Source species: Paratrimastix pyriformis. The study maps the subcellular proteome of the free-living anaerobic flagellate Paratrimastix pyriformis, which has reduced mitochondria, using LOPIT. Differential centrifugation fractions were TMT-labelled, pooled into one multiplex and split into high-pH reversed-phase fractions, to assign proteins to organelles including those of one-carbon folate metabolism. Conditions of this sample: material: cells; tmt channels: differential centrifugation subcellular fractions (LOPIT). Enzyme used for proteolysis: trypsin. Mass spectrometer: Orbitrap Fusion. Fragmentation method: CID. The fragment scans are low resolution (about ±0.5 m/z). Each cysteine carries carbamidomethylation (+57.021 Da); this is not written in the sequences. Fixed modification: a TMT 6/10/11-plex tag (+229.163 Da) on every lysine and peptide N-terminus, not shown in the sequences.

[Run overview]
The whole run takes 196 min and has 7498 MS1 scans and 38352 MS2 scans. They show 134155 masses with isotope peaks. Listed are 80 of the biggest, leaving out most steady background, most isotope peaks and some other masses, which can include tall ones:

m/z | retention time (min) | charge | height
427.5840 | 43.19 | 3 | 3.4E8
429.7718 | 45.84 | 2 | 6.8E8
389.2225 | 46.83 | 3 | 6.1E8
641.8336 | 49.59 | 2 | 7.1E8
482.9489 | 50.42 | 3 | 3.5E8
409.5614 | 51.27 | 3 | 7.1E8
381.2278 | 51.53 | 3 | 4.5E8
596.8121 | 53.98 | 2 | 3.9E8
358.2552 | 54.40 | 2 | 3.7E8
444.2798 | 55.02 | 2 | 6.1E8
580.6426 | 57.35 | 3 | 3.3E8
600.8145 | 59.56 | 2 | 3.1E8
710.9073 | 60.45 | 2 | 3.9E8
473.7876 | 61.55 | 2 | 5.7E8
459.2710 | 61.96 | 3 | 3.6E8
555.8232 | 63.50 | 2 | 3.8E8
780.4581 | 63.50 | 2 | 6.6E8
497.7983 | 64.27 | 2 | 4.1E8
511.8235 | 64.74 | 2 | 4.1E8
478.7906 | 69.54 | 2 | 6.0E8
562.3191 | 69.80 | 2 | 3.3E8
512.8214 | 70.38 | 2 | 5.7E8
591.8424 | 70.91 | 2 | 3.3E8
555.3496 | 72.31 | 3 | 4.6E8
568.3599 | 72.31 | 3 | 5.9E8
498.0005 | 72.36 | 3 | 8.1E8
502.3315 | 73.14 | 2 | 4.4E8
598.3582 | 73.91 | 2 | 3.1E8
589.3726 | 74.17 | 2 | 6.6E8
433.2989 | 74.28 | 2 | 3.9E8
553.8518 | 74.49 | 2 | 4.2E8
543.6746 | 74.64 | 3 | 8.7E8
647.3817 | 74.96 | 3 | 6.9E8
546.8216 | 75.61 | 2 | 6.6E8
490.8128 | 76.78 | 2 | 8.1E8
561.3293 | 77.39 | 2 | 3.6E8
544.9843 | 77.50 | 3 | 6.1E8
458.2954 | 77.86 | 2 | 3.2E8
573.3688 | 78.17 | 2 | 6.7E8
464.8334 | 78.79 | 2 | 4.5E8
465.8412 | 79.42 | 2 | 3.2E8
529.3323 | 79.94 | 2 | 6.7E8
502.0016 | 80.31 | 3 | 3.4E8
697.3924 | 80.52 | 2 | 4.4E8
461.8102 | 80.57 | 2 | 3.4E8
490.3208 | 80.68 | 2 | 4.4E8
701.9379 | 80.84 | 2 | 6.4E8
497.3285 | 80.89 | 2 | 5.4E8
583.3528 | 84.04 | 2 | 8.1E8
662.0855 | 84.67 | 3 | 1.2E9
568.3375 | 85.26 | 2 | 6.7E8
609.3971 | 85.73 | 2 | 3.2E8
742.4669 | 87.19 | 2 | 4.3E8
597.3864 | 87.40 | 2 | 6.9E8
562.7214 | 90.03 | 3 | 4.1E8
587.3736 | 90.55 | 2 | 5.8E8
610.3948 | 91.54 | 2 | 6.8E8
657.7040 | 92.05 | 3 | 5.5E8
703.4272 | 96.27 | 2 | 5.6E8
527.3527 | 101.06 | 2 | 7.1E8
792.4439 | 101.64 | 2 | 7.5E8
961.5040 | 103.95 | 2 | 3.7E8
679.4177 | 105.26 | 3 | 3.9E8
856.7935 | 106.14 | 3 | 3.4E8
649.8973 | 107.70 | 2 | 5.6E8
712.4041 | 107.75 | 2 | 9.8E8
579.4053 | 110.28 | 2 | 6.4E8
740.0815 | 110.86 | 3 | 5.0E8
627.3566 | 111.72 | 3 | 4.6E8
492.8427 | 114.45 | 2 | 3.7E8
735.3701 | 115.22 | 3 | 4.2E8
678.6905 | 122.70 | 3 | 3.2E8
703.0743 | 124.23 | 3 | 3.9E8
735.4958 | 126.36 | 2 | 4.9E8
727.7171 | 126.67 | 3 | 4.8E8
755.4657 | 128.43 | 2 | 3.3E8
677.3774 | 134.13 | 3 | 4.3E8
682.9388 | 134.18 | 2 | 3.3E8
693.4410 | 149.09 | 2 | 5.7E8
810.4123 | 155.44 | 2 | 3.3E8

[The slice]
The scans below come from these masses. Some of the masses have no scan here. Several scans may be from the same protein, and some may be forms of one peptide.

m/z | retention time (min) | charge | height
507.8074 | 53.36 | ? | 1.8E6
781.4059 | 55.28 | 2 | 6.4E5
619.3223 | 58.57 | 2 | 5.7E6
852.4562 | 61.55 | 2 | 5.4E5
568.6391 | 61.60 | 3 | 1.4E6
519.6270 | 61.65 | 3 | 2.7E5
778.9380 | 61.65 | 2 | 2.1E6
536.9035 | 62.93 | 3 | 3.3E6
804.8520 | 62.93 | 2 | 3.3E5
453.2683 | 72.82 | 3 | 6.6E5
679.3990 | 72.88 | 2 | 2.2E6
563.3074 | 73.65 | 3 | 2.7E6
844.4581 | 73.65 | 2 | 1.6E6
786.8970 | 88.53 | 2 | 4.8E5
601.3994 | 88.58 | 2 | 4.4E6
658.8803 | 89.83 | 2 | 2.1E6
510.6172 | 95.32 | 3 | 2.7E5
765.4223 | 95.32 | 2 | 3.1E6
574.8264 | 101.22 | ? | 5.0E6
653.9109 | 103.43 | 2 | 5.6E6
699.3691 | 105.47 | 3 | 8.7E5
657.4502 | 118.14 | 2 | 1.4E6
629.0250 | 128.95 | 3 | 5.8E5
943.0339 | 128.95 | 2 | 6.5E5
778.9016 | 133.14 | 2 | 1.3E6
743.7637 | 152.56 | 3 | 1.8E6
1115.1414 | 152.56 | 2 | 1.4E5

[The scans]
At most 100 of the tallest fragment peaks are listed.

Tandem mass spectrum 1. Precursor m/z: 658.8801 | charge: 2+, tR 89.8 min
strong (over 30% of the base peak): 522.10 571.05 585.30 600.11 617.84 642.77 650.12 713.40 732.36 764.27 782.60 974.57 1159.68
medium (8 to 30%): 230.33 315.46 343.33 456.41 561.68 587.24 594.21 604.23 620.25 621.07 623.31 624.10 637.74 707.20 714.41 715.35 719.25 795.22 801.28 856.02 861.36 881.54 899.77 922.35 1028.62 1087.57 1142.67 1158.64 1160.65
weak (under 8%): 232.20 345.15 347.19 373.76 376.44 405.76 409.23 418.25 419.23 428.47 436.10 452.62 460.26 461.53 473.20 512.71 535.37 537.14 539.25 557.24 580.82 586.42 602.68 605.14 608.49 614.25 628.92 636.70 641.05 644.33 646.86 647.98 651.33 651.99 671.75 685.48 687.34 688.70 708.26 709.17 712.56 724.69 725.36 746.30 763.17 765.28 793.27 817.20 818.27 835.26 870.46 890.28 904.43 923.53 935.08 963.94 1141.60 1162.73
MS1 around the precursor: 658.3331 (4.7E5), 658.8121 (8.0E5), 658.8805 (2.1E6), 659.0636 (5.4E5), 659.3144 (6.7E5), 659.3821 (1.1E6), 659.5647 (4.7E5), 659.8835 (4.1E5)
Best candidate: ILEQPAFNR
Assignment confidence: high, 99%
Source protein: Uncharacterized protein (PAPYR_4075, A0ABQ8UR23)
Annotated peaks:
precursor-H2O 2+ 650.12
y8 974.57
b4 713.40
b3 585.30
y6 732.36
b1 343.33
y5 604.23
y7 861.36
b6 881.54
b8 1142.67
y6-NH3 715.35
b2 456.41
y5-NH3 587.24
b4 M+1 714.41
b7 1028.62
y5 M+1 605.14
y3-H2O 418.25
y3 436.10
a2 428.47
b3 M+1 586.42

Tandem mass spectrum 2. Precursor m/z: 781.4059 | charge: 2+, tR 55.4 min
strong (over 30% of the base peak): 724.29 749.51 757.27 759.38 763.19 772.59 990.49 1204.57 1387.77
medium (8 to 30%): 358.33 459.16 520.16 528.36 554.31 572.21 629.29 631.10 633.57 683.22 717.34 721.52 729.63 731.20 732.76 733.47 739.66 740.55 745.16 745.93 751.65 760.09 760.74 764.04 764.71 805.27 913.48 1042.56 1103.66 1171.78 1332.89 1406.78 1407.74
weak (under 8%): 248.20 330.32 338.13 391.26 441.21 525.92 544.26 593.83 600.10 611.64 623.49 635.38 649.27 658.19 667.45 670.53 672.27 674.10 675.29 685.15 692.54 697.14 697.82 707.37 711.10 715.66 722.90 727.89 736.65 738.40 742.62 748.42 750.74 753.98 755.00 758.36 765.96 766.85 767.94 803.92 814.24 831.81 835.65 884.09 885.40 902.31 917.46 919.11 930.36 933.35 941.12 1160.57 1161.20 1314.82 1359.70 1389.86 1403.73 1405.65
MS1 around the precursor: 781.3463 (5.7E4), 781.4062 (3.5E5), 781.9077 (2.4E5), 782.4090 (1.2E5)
Best candidate: QTIGQGVEETDR
Assignment confidence: high, 99%
Source protein: Pre-mRNA-processing factor 6 (PAPYR_10087, A0ABQ8U9I2)
Annotated peaks:
precursor-H2O 2+ 772.59
b11 1387.77
y9 990.49
b5 757.27
y11 1204.57
b3 572.21
b1 358.33
b8 1042.56
b2 459.16
b7 913.48
y10 1103.66
y4 520.16
b3-H2O 554.31
y7 805.27
b9 1171.78
b4 629.29
y3 391.26
a11 1359.70
y6 748.42
y5 649.27
y8 933.35
b2-H2O 441.21
a1 330.32
b5 M+1 758.36
a3 544.26

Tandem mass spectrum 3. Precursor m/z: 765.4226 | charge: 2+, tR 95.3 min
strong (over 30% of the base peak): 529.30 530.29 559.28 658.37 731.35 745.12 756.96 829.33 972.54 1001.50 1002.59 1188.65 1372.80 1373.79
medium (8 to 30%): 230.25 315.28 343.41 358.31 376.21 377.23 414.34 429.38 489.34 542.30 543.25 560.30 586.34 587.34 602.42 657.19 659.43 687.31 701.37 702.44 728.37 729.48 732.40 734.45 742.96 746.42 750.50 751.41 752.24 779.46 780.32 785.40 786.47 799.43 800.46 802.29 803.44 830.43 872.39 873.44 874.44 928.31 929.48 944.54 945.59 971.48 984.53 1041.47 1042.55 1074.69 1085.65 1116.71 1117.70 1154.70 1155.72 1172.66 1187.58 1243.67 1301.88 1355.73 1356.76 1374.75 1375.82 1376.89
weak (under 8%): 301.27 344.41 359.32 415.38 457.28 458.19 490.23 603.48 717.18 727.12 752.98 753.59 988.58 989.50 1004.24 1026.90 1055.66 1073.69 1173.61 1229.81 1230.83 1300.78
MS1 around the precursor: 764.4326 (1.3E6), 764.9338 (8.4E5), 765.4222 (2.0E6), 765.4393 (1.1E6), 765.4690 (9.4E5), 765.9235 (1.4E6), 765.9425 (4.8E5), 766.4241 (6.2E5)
Best candidate: LADESPELSAIR
Assignment confidence: high, 99%
Source protein: Uncharacterized protein (PAPYR_4075, A0ABQ8UR23)
Annotated peaks:
b3 529.30
y9 1001.50
b5 745.12
b3 M+1 530.29
b4 658.37
y5 559.28
b1 343.41
b2 414.34
y8 872.39
y11 1187.58
b7 971.48
y5-NH3 542.30
a1 315.28
y10 1116.71
y7 785.40
b11 1355.73
b4 M+1 659.43
b2 M+1 415.38

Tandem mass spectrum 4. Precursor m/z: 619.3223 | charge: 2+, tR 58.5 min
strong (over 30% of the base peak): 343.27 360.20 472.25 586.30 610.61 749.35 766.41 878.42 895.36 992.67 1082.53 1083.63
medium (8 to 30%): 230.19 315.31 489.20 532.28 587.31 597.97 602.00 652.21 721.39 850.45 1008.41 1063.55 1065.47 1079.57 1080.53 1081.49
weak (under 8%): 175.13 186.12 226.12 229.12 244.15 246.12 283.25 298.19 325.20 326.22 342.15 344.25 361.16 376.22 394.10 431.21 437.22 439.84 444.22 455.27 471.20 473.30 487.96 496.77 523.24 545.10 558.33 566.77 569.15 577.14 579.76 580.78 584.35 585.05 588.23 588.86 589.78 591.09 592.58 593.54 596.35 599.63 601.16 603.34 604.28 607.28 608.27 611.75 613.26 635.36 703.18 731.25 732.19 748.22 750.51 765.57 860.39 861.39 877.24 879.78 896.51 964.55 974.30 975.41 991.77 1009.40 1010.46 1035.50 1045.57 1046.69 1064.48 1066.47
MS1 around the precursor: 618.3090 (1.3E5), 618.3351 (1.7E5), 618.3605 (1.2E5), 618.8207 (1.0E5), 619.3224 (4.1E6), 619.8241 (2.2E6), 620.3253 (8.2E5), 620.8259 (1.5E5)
Best candidate: LENYENAR
Assignment confidence: high, 99%
Source protein: Pre-mRNA-processing factor 6 (PAPYR_10087, A0ABQ8U9I2)
Annotated peaks:
precursor-H2O 2+ 610.61
b5 878.42
y7 895.36
b2 472.25
y6 766.41
b4 749.35
y3 360.20
b3 586.30
b1 343.27
b7 1063.55
y5 652.21
a1 315.31
a5 850.45
y4 489.20
a4 721.39
a2 444.22
y2-NH3 229.12
b7 M+1 1064.48
y7 M+1 896.51
a7 1035.50
b4 M+1 750.51
y2 246.12
b2 M+1 473.30
y1 175.13
b5-NH3 861.39
b7-H2O 1045.57
y3 M+1 361.16
b5-H2O 860.39
a3 558.33
y4-H2O 471.20

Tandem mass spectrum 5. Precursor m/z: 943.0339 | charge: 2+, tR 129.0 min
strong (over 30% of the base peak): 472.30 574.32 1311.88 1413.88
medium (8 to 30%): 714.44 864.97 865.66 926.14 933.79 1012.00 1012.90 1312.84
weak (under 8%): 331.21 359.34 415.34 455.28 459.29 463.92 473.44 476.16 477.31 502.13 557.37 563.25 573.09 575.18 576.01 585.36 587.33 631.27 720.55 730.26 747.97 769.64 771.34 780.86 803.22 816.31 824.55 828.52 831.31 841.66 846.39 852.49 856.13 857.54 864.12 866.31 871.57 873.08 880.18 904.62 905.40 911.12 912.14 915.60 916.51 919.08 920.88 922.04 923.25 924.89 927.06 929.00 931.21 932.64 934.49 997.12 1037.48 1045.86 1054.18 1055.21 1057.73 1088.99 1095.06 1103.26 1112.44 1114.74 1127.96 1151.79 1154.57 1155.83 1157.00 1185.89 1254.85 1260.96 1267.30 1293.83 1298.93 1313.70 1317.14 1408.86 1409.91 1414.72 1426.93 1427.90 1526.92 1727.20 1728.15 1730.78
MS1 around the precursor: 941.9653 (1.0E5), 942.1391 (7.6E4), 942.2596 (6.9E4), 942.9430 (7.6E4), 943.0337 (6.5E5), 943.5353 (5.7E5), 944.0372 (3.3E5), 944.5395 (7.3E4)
Best candidate: TQN(+0.98)GVTIIGAIDLPSR
Assignment confidence: high, 99%
Source protein: NAD(P) transhydrogenase, mitochondrial (PAPYR_8461, B0F474)
Annotated peaks:
y13 1311.88
b3 574.32
y4 472.30
b12 1413.88
y13 M+1 1312.84
precursor-H2O 2+ 933.79
y14 1426.93
y11 1155.83
b8 1057.73
y8 828.52
y14-H2O 1408.86
b3 M+1 575.18
b12 M+1 1414.72
b2 459.29
y5 587.33
b10 1185.89
b13 1526.92
y4 M+1 473.44
b9 1114.74
y11 M+1 1157.00
y14 M+1 1427.90
y3 359.34
b3-NH3 557.37
b11 1298.93
y12 1254.85
y13-H2O 1293.83

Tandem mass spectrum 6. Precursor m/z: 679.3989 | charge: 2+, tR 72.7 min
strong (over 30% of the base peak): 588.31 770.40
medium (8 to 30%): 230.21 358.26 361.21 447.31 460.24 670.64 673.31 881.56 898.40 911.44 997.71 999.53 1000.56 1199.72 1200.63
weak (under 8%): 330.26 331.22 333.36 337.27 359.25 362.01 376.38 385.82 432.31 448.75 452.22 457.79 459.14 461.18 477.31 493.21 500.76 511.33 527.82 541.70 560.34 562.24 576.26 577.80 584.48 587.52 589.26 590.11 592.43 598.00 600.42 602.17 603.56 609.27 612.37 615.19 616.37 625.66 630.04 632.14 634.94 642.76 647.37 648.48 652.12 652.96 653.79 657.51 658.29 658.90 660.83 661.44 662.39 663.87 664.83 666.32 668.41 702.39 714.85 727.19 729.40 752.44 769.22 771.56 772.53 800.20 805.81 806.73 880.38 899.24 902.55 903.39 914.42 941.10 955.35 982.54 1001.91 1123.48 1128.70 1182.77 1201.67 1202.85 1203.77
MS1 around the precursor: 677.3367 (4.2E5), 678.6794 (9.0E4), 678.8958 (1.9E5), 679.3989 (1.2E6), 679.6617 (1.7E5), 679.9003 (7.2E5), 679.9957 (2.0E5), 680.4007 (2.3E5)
Best candidate: MVQPPEAK
Assignment confidence: high, 99%
Source protein: NAD(P) transhydrogenase, mitochondrial (PAPYR_8461, B0F474)
Annotated peaks:
y5 770.40
b3 588.31
b2 460.24
precursor-H2O 2+ 670.64
b1 361.21
y2 447.31
y7 997.71
y4 673.31
y1-H2O 358.26
b6 911.44
y6 898.40
a3 560.34
a2 432.31
y5 M+1 771.56
y6-H2O 880.38
y1 376.38
y3 576.26
b3 M+1 589.26
b7 982.54
y5 2+ 385.82
b4-NH3 668.41
b2 M+1 461.18
y6 M+1 899.24

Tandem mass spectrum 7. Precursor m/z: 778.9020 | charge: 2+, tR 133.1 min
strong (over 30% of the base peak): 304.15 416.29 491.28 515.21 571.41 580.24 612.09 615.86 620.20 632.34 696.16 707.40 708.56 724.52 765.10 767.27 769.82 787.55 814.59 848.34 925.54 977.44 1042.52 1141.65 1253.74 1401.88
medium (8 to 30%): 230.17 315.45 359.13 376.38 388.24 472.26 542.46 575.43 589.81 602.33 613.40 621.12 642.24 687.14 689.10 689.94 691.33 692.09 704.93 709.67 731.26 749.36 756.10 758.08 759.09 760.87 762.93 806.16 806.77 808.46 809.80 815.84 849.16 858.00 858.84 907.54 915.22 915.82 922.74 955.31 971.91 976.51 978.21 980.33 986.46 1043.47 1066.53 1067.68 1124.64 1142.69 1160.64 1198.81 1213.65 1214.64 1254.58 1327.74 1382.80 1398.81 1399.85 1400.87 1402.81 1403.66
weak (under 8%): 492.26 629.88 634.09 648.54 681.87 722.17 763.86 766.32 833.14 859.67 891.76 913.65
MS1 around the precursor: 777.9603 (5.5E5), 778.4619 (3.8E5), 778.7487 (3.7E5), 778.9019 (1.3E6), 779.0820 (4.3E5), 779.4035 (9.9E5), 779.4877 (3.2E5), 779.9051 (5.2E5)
Best candidate: WVSFVEFEER
Assignment confidence: high, 99%
Source protein: Pre-mRNA-processing factor 6 (PAPYR_10087, A0ABQ8U9I2)
Annotated peaks:
b6 977.44
b8 1253.74
b1 416.29
y9 1141.65
y4 580.24
y8 1042.52
y9 2+ 571.41
precursor-H2O 2+ 769.82
b5 848.34
b2 515.21
y2 304.15
b7 1124.64
b3 602.33
b9 1382.80
b4 749.36
y6 808.46
y7 955.31
b4-H2O 731.26
a1 388.24
y5-H2O 691.33
y8 M+1 1043.47
b8 M+1 1254.58
y9 M+1 1142.69
b5 M+1 849.16

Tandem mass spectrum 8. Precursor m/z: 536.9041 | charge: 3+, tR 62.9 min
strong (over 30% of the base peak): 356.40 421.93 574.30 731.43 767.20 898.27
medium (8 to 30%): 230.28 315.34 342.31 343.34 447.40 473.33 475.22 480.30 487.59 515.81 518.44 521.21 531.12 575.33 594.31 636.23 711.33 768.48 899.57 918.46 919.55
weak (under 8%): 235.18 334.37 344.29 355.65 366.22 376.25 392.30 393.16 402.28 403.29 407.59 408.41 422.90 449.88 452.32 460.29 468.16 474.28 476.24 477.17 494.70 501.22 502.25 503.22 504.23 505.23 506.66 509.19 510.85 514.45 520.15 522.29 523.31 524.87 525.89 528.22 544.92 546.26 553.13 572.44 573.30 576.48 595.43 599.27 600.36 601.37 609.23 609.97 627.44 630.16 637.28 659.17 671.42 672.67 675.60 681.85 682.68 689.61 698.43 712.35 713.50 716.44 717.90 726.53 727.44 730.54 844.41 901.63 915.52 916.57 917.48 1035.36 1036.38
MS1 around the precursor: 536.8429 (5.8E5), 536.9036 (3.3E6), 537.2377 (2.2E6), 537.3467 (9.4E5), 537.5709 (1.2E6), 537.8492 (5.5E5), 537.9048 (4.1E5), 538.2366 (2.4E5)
Best candidate: NMVHMMDECGR
Assignment confidence: high, 99%
Source protein: NAD(P) transhydrogenase, mitochondrial (PAPYR_8461, B0F474)
Annotated peaks:
b4 2+ 356.40
b3 574.30
y6 767.20
y7 898.27
b5 2+ 421.93
y8 2+ 518.44
y5 636.23
y4 521.21
b3 M+1 575.33
b4 711.33
b2 475.22
precursor-H2O 3+ 531.12
b6 2+ 487.59
y5 M+1 637.28
y4 M+1 522.29
b4 M+1 712.35
b8 2+ 609.23
b2 M+1 476.24
a3 546.26
y8 1035.36
b10 2+ 717.90
y8 M+1 1036.38

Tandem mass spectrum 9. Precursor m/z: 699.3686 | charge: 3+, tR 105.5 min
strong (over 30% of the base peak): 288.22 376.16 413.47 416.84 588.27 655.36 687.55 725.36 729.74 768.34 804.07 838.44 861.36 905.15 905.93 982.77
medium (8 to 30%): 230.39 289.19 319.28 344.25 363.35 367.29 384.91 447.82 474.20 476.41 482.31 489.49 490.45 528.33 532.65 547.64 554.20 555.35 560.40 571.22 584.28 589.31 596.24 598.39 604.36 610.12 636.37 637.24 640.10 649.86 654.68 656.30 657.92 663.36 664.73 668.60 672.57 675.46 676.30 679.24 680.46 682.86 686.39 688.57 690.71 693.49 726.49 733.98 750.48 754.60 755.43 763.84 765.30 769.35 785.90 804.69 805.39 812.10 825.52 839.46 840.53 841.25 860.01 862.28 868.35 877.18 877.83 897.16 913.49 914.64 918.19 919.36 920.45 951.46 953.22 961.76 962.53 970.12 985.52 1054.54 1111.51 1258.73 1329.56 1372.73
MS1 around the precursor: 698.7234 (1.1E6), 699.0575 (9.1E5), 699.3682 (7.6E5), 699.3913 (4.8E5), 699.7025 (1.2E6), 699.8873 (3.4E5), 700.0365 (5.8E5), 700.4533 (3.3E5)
Best candidate: NPITIGCCIIHNGELR
Assignment confidence: high, 99%
Source protein: NAD(P) transhydrogenase, mitochondrial (PAPYR_8461, B0F474)
Annotated peaks:
b14 2+ 905.15
y6 725.36
y5 588.27
y7 838.44
y2 288.22
b4 655.36
b5 768.34
y11 2+ 664.73
b12 2+ 812.10
y7 M+1 839.46
y5 M+1 589.31
y15 2+ 877.18
precursor-H2O 3+ 693.49
y8 2+ 476.41
y6 2+ 363.35
y4 474.20
b4 M+1 656.30
y6 M+1 726.49
b5 M+1 769.35
y10 2+ 636.37
b7 985.52
b5-H2O 750.48
y5-NH3 571.22
b6 825.52
y8 951.46
b1 344.25
b10 2+ 686.39
y9 1111.51

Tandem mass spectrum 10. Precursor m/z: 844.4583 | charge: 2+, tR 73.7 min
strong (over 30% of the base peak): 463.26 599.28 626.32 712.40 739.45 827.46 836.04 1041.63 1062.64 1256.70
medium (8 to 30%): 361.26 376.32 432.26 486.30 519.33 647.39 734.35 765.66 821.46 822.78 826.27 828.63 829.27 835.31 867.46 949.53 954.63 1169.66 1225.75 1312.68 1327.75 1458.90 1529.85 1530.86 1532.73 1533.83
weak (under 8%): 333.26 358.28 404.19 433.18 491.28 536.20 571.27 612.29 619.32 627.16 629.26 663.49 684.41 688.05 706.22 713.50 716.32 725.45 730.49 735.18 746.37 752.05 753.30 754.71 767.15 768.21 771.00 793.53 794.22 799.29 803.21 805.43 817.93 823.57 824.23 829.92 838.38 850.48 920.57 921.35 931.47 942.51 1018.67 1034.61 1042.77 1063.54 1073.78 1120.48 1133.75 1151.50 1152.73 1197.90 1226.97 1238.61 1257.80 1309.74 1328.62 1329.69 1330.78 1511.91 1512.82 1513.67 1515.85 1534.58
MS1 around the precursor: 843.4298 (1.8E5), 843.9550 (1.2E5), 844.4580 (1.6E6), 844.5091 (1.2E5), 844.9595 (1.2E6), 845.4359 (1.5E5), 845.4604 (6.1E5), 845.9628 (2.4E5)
Best candidate: MASQSSQLYSK
Assignment confidence: high, 99%
Source protein: NAD(P) transhydrogenase, mitochondrial (PAPYR_8461, B0F474)
Annotated peaks:
y3 626.32
y2 463.26
y7 1041.63
y9 1256.70
y4 739.45
b8 1062.64
b7 949.53
y10 1327.75
b9 1225.75
b4 647.39
precursor-H2O 2+ 835.31
b6 821.46
b1 361.26
b2 432.26
y1 376.32
y6 954.63
b5 734.35
y8 1169.66
b10 1312.68
b3 519.33
y5 867.46
b7-H2O 931.47
a4 619.32
y8-NH3 1152.73
a1 333.26
a8 1034.61
y5-NH3 850.48
y9 M+1 1257.80
b5-H2O 716.32
b8 M+1 1063.54
y10 M+1 1328.62
y7 M+1 1042.77
a3 491.28
y3 M+1 627.16
y9-H2O 1238.61
y10-H2O 1309.74
b5 M+1 735.18
b2 M+1 433.18
y1-H2O 358.28

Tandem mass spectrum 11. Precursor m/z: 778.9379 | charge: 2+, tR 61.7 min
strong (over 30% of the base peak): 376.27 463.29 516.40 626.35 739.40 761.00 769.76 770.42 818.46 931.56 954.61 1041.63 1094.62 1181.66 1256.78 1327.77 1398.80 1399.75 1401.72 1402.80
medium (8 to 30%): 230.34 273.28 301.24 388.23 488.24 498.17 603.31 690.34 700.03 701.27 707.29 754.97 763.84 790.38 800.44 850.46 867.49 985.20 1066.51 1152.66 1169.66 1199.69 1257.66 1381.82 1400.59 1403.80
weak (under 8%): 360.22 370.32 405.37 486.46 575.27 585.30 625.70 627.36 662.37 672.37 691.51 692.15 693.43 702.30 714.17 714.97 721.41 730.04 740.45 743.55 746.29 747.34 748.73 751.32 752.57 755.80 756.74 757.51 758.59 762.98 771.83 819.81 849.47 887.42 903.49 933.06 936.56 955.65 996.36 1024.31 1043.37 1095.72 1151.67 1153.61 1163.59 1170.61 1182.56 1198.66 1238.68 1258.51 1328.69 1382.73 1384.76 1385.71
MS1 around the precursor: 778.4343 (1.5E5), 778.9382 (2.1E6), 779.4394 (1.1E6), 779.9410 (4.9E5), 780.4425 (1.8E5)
Compared with scan 10, this peptide measures about 131.04 Da lighter. The peaks in common include scan 10's y2, y3, y4, y5, y6, y7, y8 and y9. Shifted by that mass: scan 10's b2 to 301.24 (b1 here), b3 to 388.23 (b2 here), b4 to 516.40 (b3 here), b5 to 603.31 (b4 here), b6 to 690.34 (b5 here).
Best candidate: ASQSSQLYSK
Assignment confidence: high, 99%
Source protein: NAD(P) transhydrogenase, mitochondrial (PAPYR_8461, B0F474)
Annotated peaks:
y3 626.35
precursor-H2O 2+ 769.76
b7 931.56
y2 463.29
y7 1041.63
y4 739.40
b6 818.46
y9 1256.78
b8 1094.62
b3 516.40
y6 954.61
b9 1181.66
y1 376.27
b1 301.24
b2 388.23
b5 690.34
y5 867.49
y8 1169.66
b4 603.31
a1 273.28
a3 488.24
y9 M+1 1257.66
y5-NH3 850.46
y8-NH3 1152.66
b6-H2O 800.44
b9 M+1 1182.56
b2-H2O 370.32
y6-H2O 936.56
y3 M+1 627.36
y9-H2O 1238.68
b8 M+1 1095.72
y4 M+1 740.45
y8 M+1 1170.61
b9-H2O 1163.59
a5 662.37
y8-H2O 1151.67
a2 360.22
y6 M+1 955.65
b5-H2O 672.37
y5-H2O 849.47
y4-H2O 721.41
b5 M+1 691.51

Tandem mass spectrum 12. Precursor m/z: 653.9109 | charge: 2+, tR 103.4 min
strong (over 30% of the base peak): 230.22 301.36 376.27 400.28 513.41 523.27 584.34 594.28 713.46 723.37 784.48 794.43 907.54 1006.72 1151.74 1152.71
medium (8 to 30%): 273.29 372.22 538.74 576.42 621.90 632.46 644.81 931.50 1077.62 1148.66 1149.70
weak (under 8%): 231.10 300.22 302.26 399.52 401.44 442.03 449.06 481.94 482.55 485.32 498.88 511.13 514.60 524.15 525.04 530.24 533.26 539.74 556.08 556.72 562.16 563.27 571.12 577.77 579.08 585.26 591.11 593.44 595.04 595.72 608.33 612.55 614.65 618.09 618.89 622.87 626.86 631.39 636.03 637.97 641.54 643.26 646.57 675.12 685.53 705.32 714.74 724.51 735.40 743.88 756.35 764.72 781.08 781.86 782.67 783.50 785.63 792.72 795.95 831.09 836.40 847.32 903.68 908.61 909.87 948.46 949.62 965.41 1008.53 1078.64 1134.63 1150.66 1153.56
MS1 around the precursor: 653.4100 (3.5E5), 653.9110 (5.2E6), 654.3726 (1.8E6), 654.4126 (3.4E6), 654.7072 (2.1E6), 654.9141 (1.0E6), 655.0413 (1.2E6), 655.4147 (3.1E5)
Best candidate: AVLAEAFK
Assignment confidence: high, 99%
Source protein: Pre-mRNA-processing factor 6 (PAPYR_10087, A0ABQ8U9I2)
Annotated peaks:
y6 907.54
y5 794.43
b3 513.41
y3 594.28
b2 400.28
b5 713.46
b1 301.36
b4 584.34
y4 723.37
y1 376.27
y7 1006.72
b6 784.48
y2 523.27
b7 931.50
precursor-H2O 2+ 644.81
a1 273.29
a2 372.22
y3-H2O 576.42
y6 M+1 908.61
b2 M+1 401.44
y2 M+1 524.15
a3 485.32
y4 M+1 724.51
b6 M+1 785.63
b4 M+1 585.26
b3 M+1 514.60

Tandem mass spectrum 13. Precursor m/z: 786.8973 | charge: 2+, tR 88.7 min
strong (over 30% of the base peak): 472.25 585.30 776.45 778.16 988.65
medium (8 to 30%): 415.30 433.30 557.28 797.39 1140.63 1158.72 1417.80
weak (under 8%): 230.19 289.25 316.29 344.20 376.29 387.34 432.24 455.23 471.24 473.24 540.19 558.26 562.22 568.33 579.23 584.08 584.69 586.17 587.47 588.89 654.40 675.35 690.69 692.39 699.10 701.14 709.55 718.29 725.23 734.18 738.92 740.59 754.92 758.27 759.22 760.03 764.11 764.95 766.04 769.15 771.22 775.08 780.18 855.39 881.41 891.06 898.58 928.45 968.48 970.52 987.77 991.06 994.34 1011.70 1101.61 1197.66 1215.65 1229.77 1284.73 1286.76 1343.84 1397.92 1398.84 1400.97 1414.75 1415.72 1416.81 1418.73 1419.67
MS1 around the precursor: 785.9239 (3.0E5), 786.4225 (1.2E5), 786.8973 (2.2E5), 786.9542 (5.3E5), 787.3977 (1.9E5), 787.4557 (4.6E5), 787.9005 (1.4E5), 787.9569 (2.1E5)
Best candidate: GYELYLSNDNR
Assignment confidence: fairly high, 90%
Source protein: Phospholipase D Z (PAPYR_10215, A0ABQ8UC61)
Annotated peaks:
precursor-H2O 2+ 778.16
b2-NH3 433.30
b9 1284.73
b4-NH3 675.35
b5 855.39
b6 968.48
y2 289.25
b10 1398.84
y7 881.41
b3 579.23
y8 994.34

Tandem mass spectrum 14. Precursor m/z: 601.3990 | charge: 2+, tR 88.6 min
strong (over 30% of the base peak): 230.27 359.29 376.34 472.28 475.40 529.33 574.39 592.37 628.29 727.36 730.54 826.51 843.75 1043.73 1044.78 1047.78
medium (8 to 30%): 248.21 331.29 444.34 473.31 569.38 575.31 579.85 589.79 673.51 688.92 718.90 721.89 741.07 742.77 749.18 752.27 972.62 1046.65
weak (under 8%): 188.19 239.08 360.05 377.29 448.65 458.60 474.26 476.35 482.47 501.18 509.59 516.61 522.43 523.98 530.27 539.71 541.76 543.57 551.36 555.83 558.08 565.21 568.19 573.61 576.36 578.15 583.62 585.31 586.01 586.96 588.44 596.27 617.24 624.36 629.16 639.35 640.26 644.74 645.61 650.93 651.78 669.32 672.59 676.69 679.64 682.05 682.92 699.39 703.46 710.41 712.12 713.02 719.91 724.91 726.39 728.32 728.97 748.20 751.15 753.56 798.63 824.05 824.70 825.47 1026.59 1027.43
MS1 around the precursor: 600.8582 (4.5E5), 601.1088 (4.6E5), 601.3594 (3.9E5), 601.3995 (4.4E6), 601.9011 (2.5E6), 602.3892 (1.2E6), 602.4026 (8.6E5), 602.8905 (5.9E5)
Best candidate: ELGVVVK
Assignment confidence: high, 99%
Source protein: Phospholipase D Z (PAPYR_10215, A0ABQ8UC61)
Annotated peaks:
y6 843.75
y5 730.54
y3 574.39
b1 359.29
y1 376.34
y2 475.40
b5 727.36
b4 628.29
b3 529.33
b2 472.28
b6 826.51
precursor-H2O 2+ 592.37
y4 673.51
a1 331.29
a2 444.34
y3 M+1 575.31
b2 M+1 473.31
b4 M+1 629.16
b5 M+1 728.32
b3 M+1 530.27
y2 M+1 476.35
y1 M+1 377.29

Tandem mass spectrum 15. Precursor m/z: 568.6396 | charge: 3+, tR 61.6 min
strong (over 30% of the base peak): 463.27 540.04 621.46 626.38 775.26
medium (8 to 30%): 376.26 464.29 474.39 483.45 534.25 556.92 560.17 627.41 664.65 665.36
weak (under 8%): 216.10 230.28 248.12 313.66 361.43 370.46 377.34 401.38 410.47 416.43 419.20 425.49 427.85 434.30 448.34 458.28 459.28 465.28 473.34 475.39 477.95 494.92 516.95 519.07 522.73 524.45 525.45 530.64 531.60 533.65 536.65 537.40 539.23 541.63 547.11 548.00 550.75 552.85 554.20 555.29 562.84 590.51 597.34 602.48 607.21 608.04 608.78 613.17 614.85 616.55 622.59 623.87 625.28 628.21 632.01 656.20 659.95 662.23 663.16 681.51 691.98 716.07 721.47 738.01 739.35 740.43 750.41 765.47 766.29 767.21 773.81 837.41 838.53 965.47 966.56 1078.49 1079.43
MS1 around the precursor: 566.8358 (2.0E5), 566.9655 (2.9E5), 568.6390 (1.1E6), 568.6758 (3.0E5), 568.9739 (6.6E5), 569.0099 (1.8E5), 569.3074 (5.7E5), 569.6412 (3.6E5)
Relative to scan 10, the neutral mass is about 15.99 Da heavier. Shared peaks include scan 10's y1, y2, y3 and y4. Shifted by that mass: that scan's b5 to 750.41, b6 to 837.41, b7 to 965.47.
Best candidate: M(+15.99)ASQSSQLYSK
Assignment confidence: high, 99%
Source protein: NAD(P) transhydrogenase, mitochondrial (PAPYR_8461, B0F474)
Annotated peaks:
b8 2+ 540.04
b9 2+ 621.46
y3 626.38
y2 463.27
y1 376.26
b7 2+ 483.45
y10 2+ or b10 2+ 664.65
y3 M+1 627.41
y2 M+1 464.29
b7-H2O 2+ 474.39
y4 739.35
b7 965.47
y1 M+1 377.34
b6 2+ 419.20
b5 750.41
b6 837.41
y4 M+1 740.43
y3 2+ 313.66
b7 M+1 966.56
y6 2+ 477.95
b6 M+1 838.53

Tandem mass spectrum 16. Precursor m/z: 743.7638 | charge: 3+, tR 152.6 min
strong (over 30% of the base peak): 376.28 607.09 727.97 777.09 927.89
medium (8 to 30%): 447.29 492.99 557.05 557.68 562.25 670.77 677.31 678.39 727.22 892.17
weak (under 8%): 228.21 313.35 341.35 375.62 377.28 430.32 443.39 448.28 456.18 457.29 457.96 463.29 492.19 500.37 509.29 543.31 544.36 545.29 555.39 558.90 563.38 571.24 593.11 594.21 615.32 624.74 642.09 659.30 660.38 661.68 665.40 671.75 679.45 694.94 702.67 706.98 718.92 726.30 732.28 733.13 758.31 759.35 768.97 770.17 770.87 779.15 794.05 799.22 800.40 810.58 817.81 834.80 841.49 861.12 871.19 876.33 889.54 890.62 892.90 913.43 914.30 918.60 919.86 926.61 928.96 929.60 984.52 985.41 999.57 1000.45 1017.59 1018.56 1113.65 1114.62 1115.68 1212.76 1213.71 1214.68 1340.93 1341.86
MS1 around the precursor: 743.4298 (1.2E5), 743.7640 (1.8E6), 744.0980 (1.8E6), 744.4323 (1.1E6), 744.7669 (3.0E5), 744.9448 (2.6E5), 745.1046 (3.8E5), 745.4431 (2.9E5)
Best candidate: SILEQLAEVQLVDDAK
Assignment confidence: high, 99%
Source protein: Zinc-binding protein (PAPYR_12301, A0ABQ8U238)
Annotated peaks:
b12 2+ 777.09
b15 2+ 927.89
y1 376.28
b9 2+ 607.09
y4 677.31
b11 2+ 727.22
b8 2+ 557.68
b10 2+ 670.77
y2 447.29
y3 562.25
b7 2+ 492.99
y4 M+1 678.39
b14 2+ 892.17
b8 1113.65
y6 889.54
b9 1212.76
y1 M+1 377.28
b8 M+1 1114.62
b9 M+1 1213.71
b7 984.52
y7 1017.59
b6 913.43
b5 800.40
y6 M+1 890.62
y2 M+1 448.28
y7 M+1 1018.56
b3 543.31
y3 M+1 563.38
b7 M+1 985.41

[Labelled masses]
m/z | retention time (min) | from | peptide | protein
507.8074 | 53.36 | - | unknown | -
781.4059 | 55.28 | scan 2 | QTIGQGVEETDR | Pre-mRNA-processing factor 6 (A0ABQ8U9I2)
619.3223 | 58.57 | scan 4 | LENYENAR | Pre-mRNA-processing factor 6 (A0ABQ8U9I2)
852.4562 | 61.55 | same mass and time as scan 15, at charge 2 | M(+15.99)ASQSSQLYSK | NAD(P) transhydrogenase, mitochondrial (B0F474)
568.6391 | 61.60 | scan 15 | M(+15.99)ASQSSQLYSK | NAD(P) transhydrogenase, mitochondrial (B0F474)
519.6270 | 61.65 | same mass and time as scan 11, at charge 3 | ASQSSQLYSK | NAD(P) transhydrogenase, mitochondrial (B0F474)
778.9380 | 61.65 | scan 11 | ASQSSQLYSK | NAD(P) transhydrogenase, mitochondrial (B0F474)
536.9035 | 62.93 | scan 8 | NMVHMMDECGR | NAD(P) transhydrogenase, mitochondrial (B0F474)
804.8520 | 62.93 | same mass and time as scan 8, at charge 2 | NMVHMMDECGR | NAD(P) transhydrogenase, mitochondrial (B0F474)
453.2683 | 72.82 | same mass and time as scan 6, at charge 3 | MVQPPEAK | NAD(P) transhydrogenase, mitochondrial (B0F474)
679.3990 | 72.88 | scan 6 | MVQPPEAK | NAD(P) transhydrogenase, mitochondrial (B0F474)
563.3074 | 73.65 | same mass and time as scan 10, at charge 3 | MASQSSQLYSK | NAD(P) transhydrogenase, mitochondrial (B0F474)
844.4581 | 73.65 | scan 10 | MASQSSQLYSK | NAD(P) transhydrogenase, mitochondrial (B0F474)
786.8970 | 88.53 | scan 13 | GYELYLSNDNR | Phospholipase D Z (A0ABQ8UC61)
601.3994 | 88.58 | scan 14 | ELGVVVK | Phospholipase D Z (A0ABQ8UC61)
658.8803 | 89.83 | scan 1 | ILEQPAFNR | Uncharacterized protein (A0ABQ8UR23)
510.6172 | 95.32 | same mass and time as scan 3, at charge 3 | LADESPELSAIR | Uncharacterized protein (A0ABQ8UR23)
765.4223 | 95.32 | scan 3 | LADESPELSAIR | Uncharacterized protein (A0ABQ8UR23)
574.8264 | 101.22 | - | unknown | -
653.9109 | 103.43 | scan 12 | AVLAEAFK | Pre-mRNA-processing factor 6 (A0ABQ8U9I2)
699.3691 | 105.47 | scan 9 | NPITIGCCIIHNGELR | NAD(P) transhydrogenase, mitochondrial (B0F474)
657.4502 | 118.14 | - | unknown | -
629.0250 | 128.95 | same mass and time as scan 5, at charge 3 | TQN(+0.98)GVTIIGAIDLPSR | NAD(P) transhydrogenase, mitochondrial (B0F474)
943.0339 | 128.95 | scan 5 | TQN(+0.98)GVTIIGAIDLPSR | NAD(P) transhydrogenase, mitochondrial (B0F474)
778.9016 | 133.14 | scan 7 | WVSFVEFEER | Pre-mRNA-processing factor 6 (A0ABQ8U9I2)
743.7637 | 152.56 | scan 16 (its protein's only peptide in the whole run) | SILEQLAEVQLVDDAK | Zinc-binding protein (A0ABQ8U238) (rests on one peptide)
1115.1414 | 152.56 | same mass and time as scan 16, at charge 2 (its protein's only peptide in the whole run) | SILEQLAEVQLVDDAK | Zinc-binding protein (A0ABQ8U238) (rests on one peptide)

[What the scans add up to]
- Scans 1 and 3: 2 peptides of Uncharacterized protein (PAPYR_4075, A0ABQ8UR23). These scans cover residues 239-250 and 581-589 of its 777 residues.
- Scans 2, 4, 7 and 12: 4 peptides of Pre-mRNA-processing factor 6 (PAPYR_10087, A0ABQ8U9I2). These scans cover residues 72-79, 158-169, 301-308 and 420-429 of its 527 residues.
- Scans 5, 6, 8, 9, 10, 11 and 15: 6 peptides of NAD(P) transhydrogenase, mitochondrial (PAPYR_8461, B0F474). These scans cover residues 844-881, 892-907 and 914-921 of its 1151 residues.
- Scans 13 and 14: 2 peptides of Phospholipase D Z (PAPYR_10215, A0ABQ8UC61). These scans cover residues 616-622 and 1987-1997 of its 2165 residues.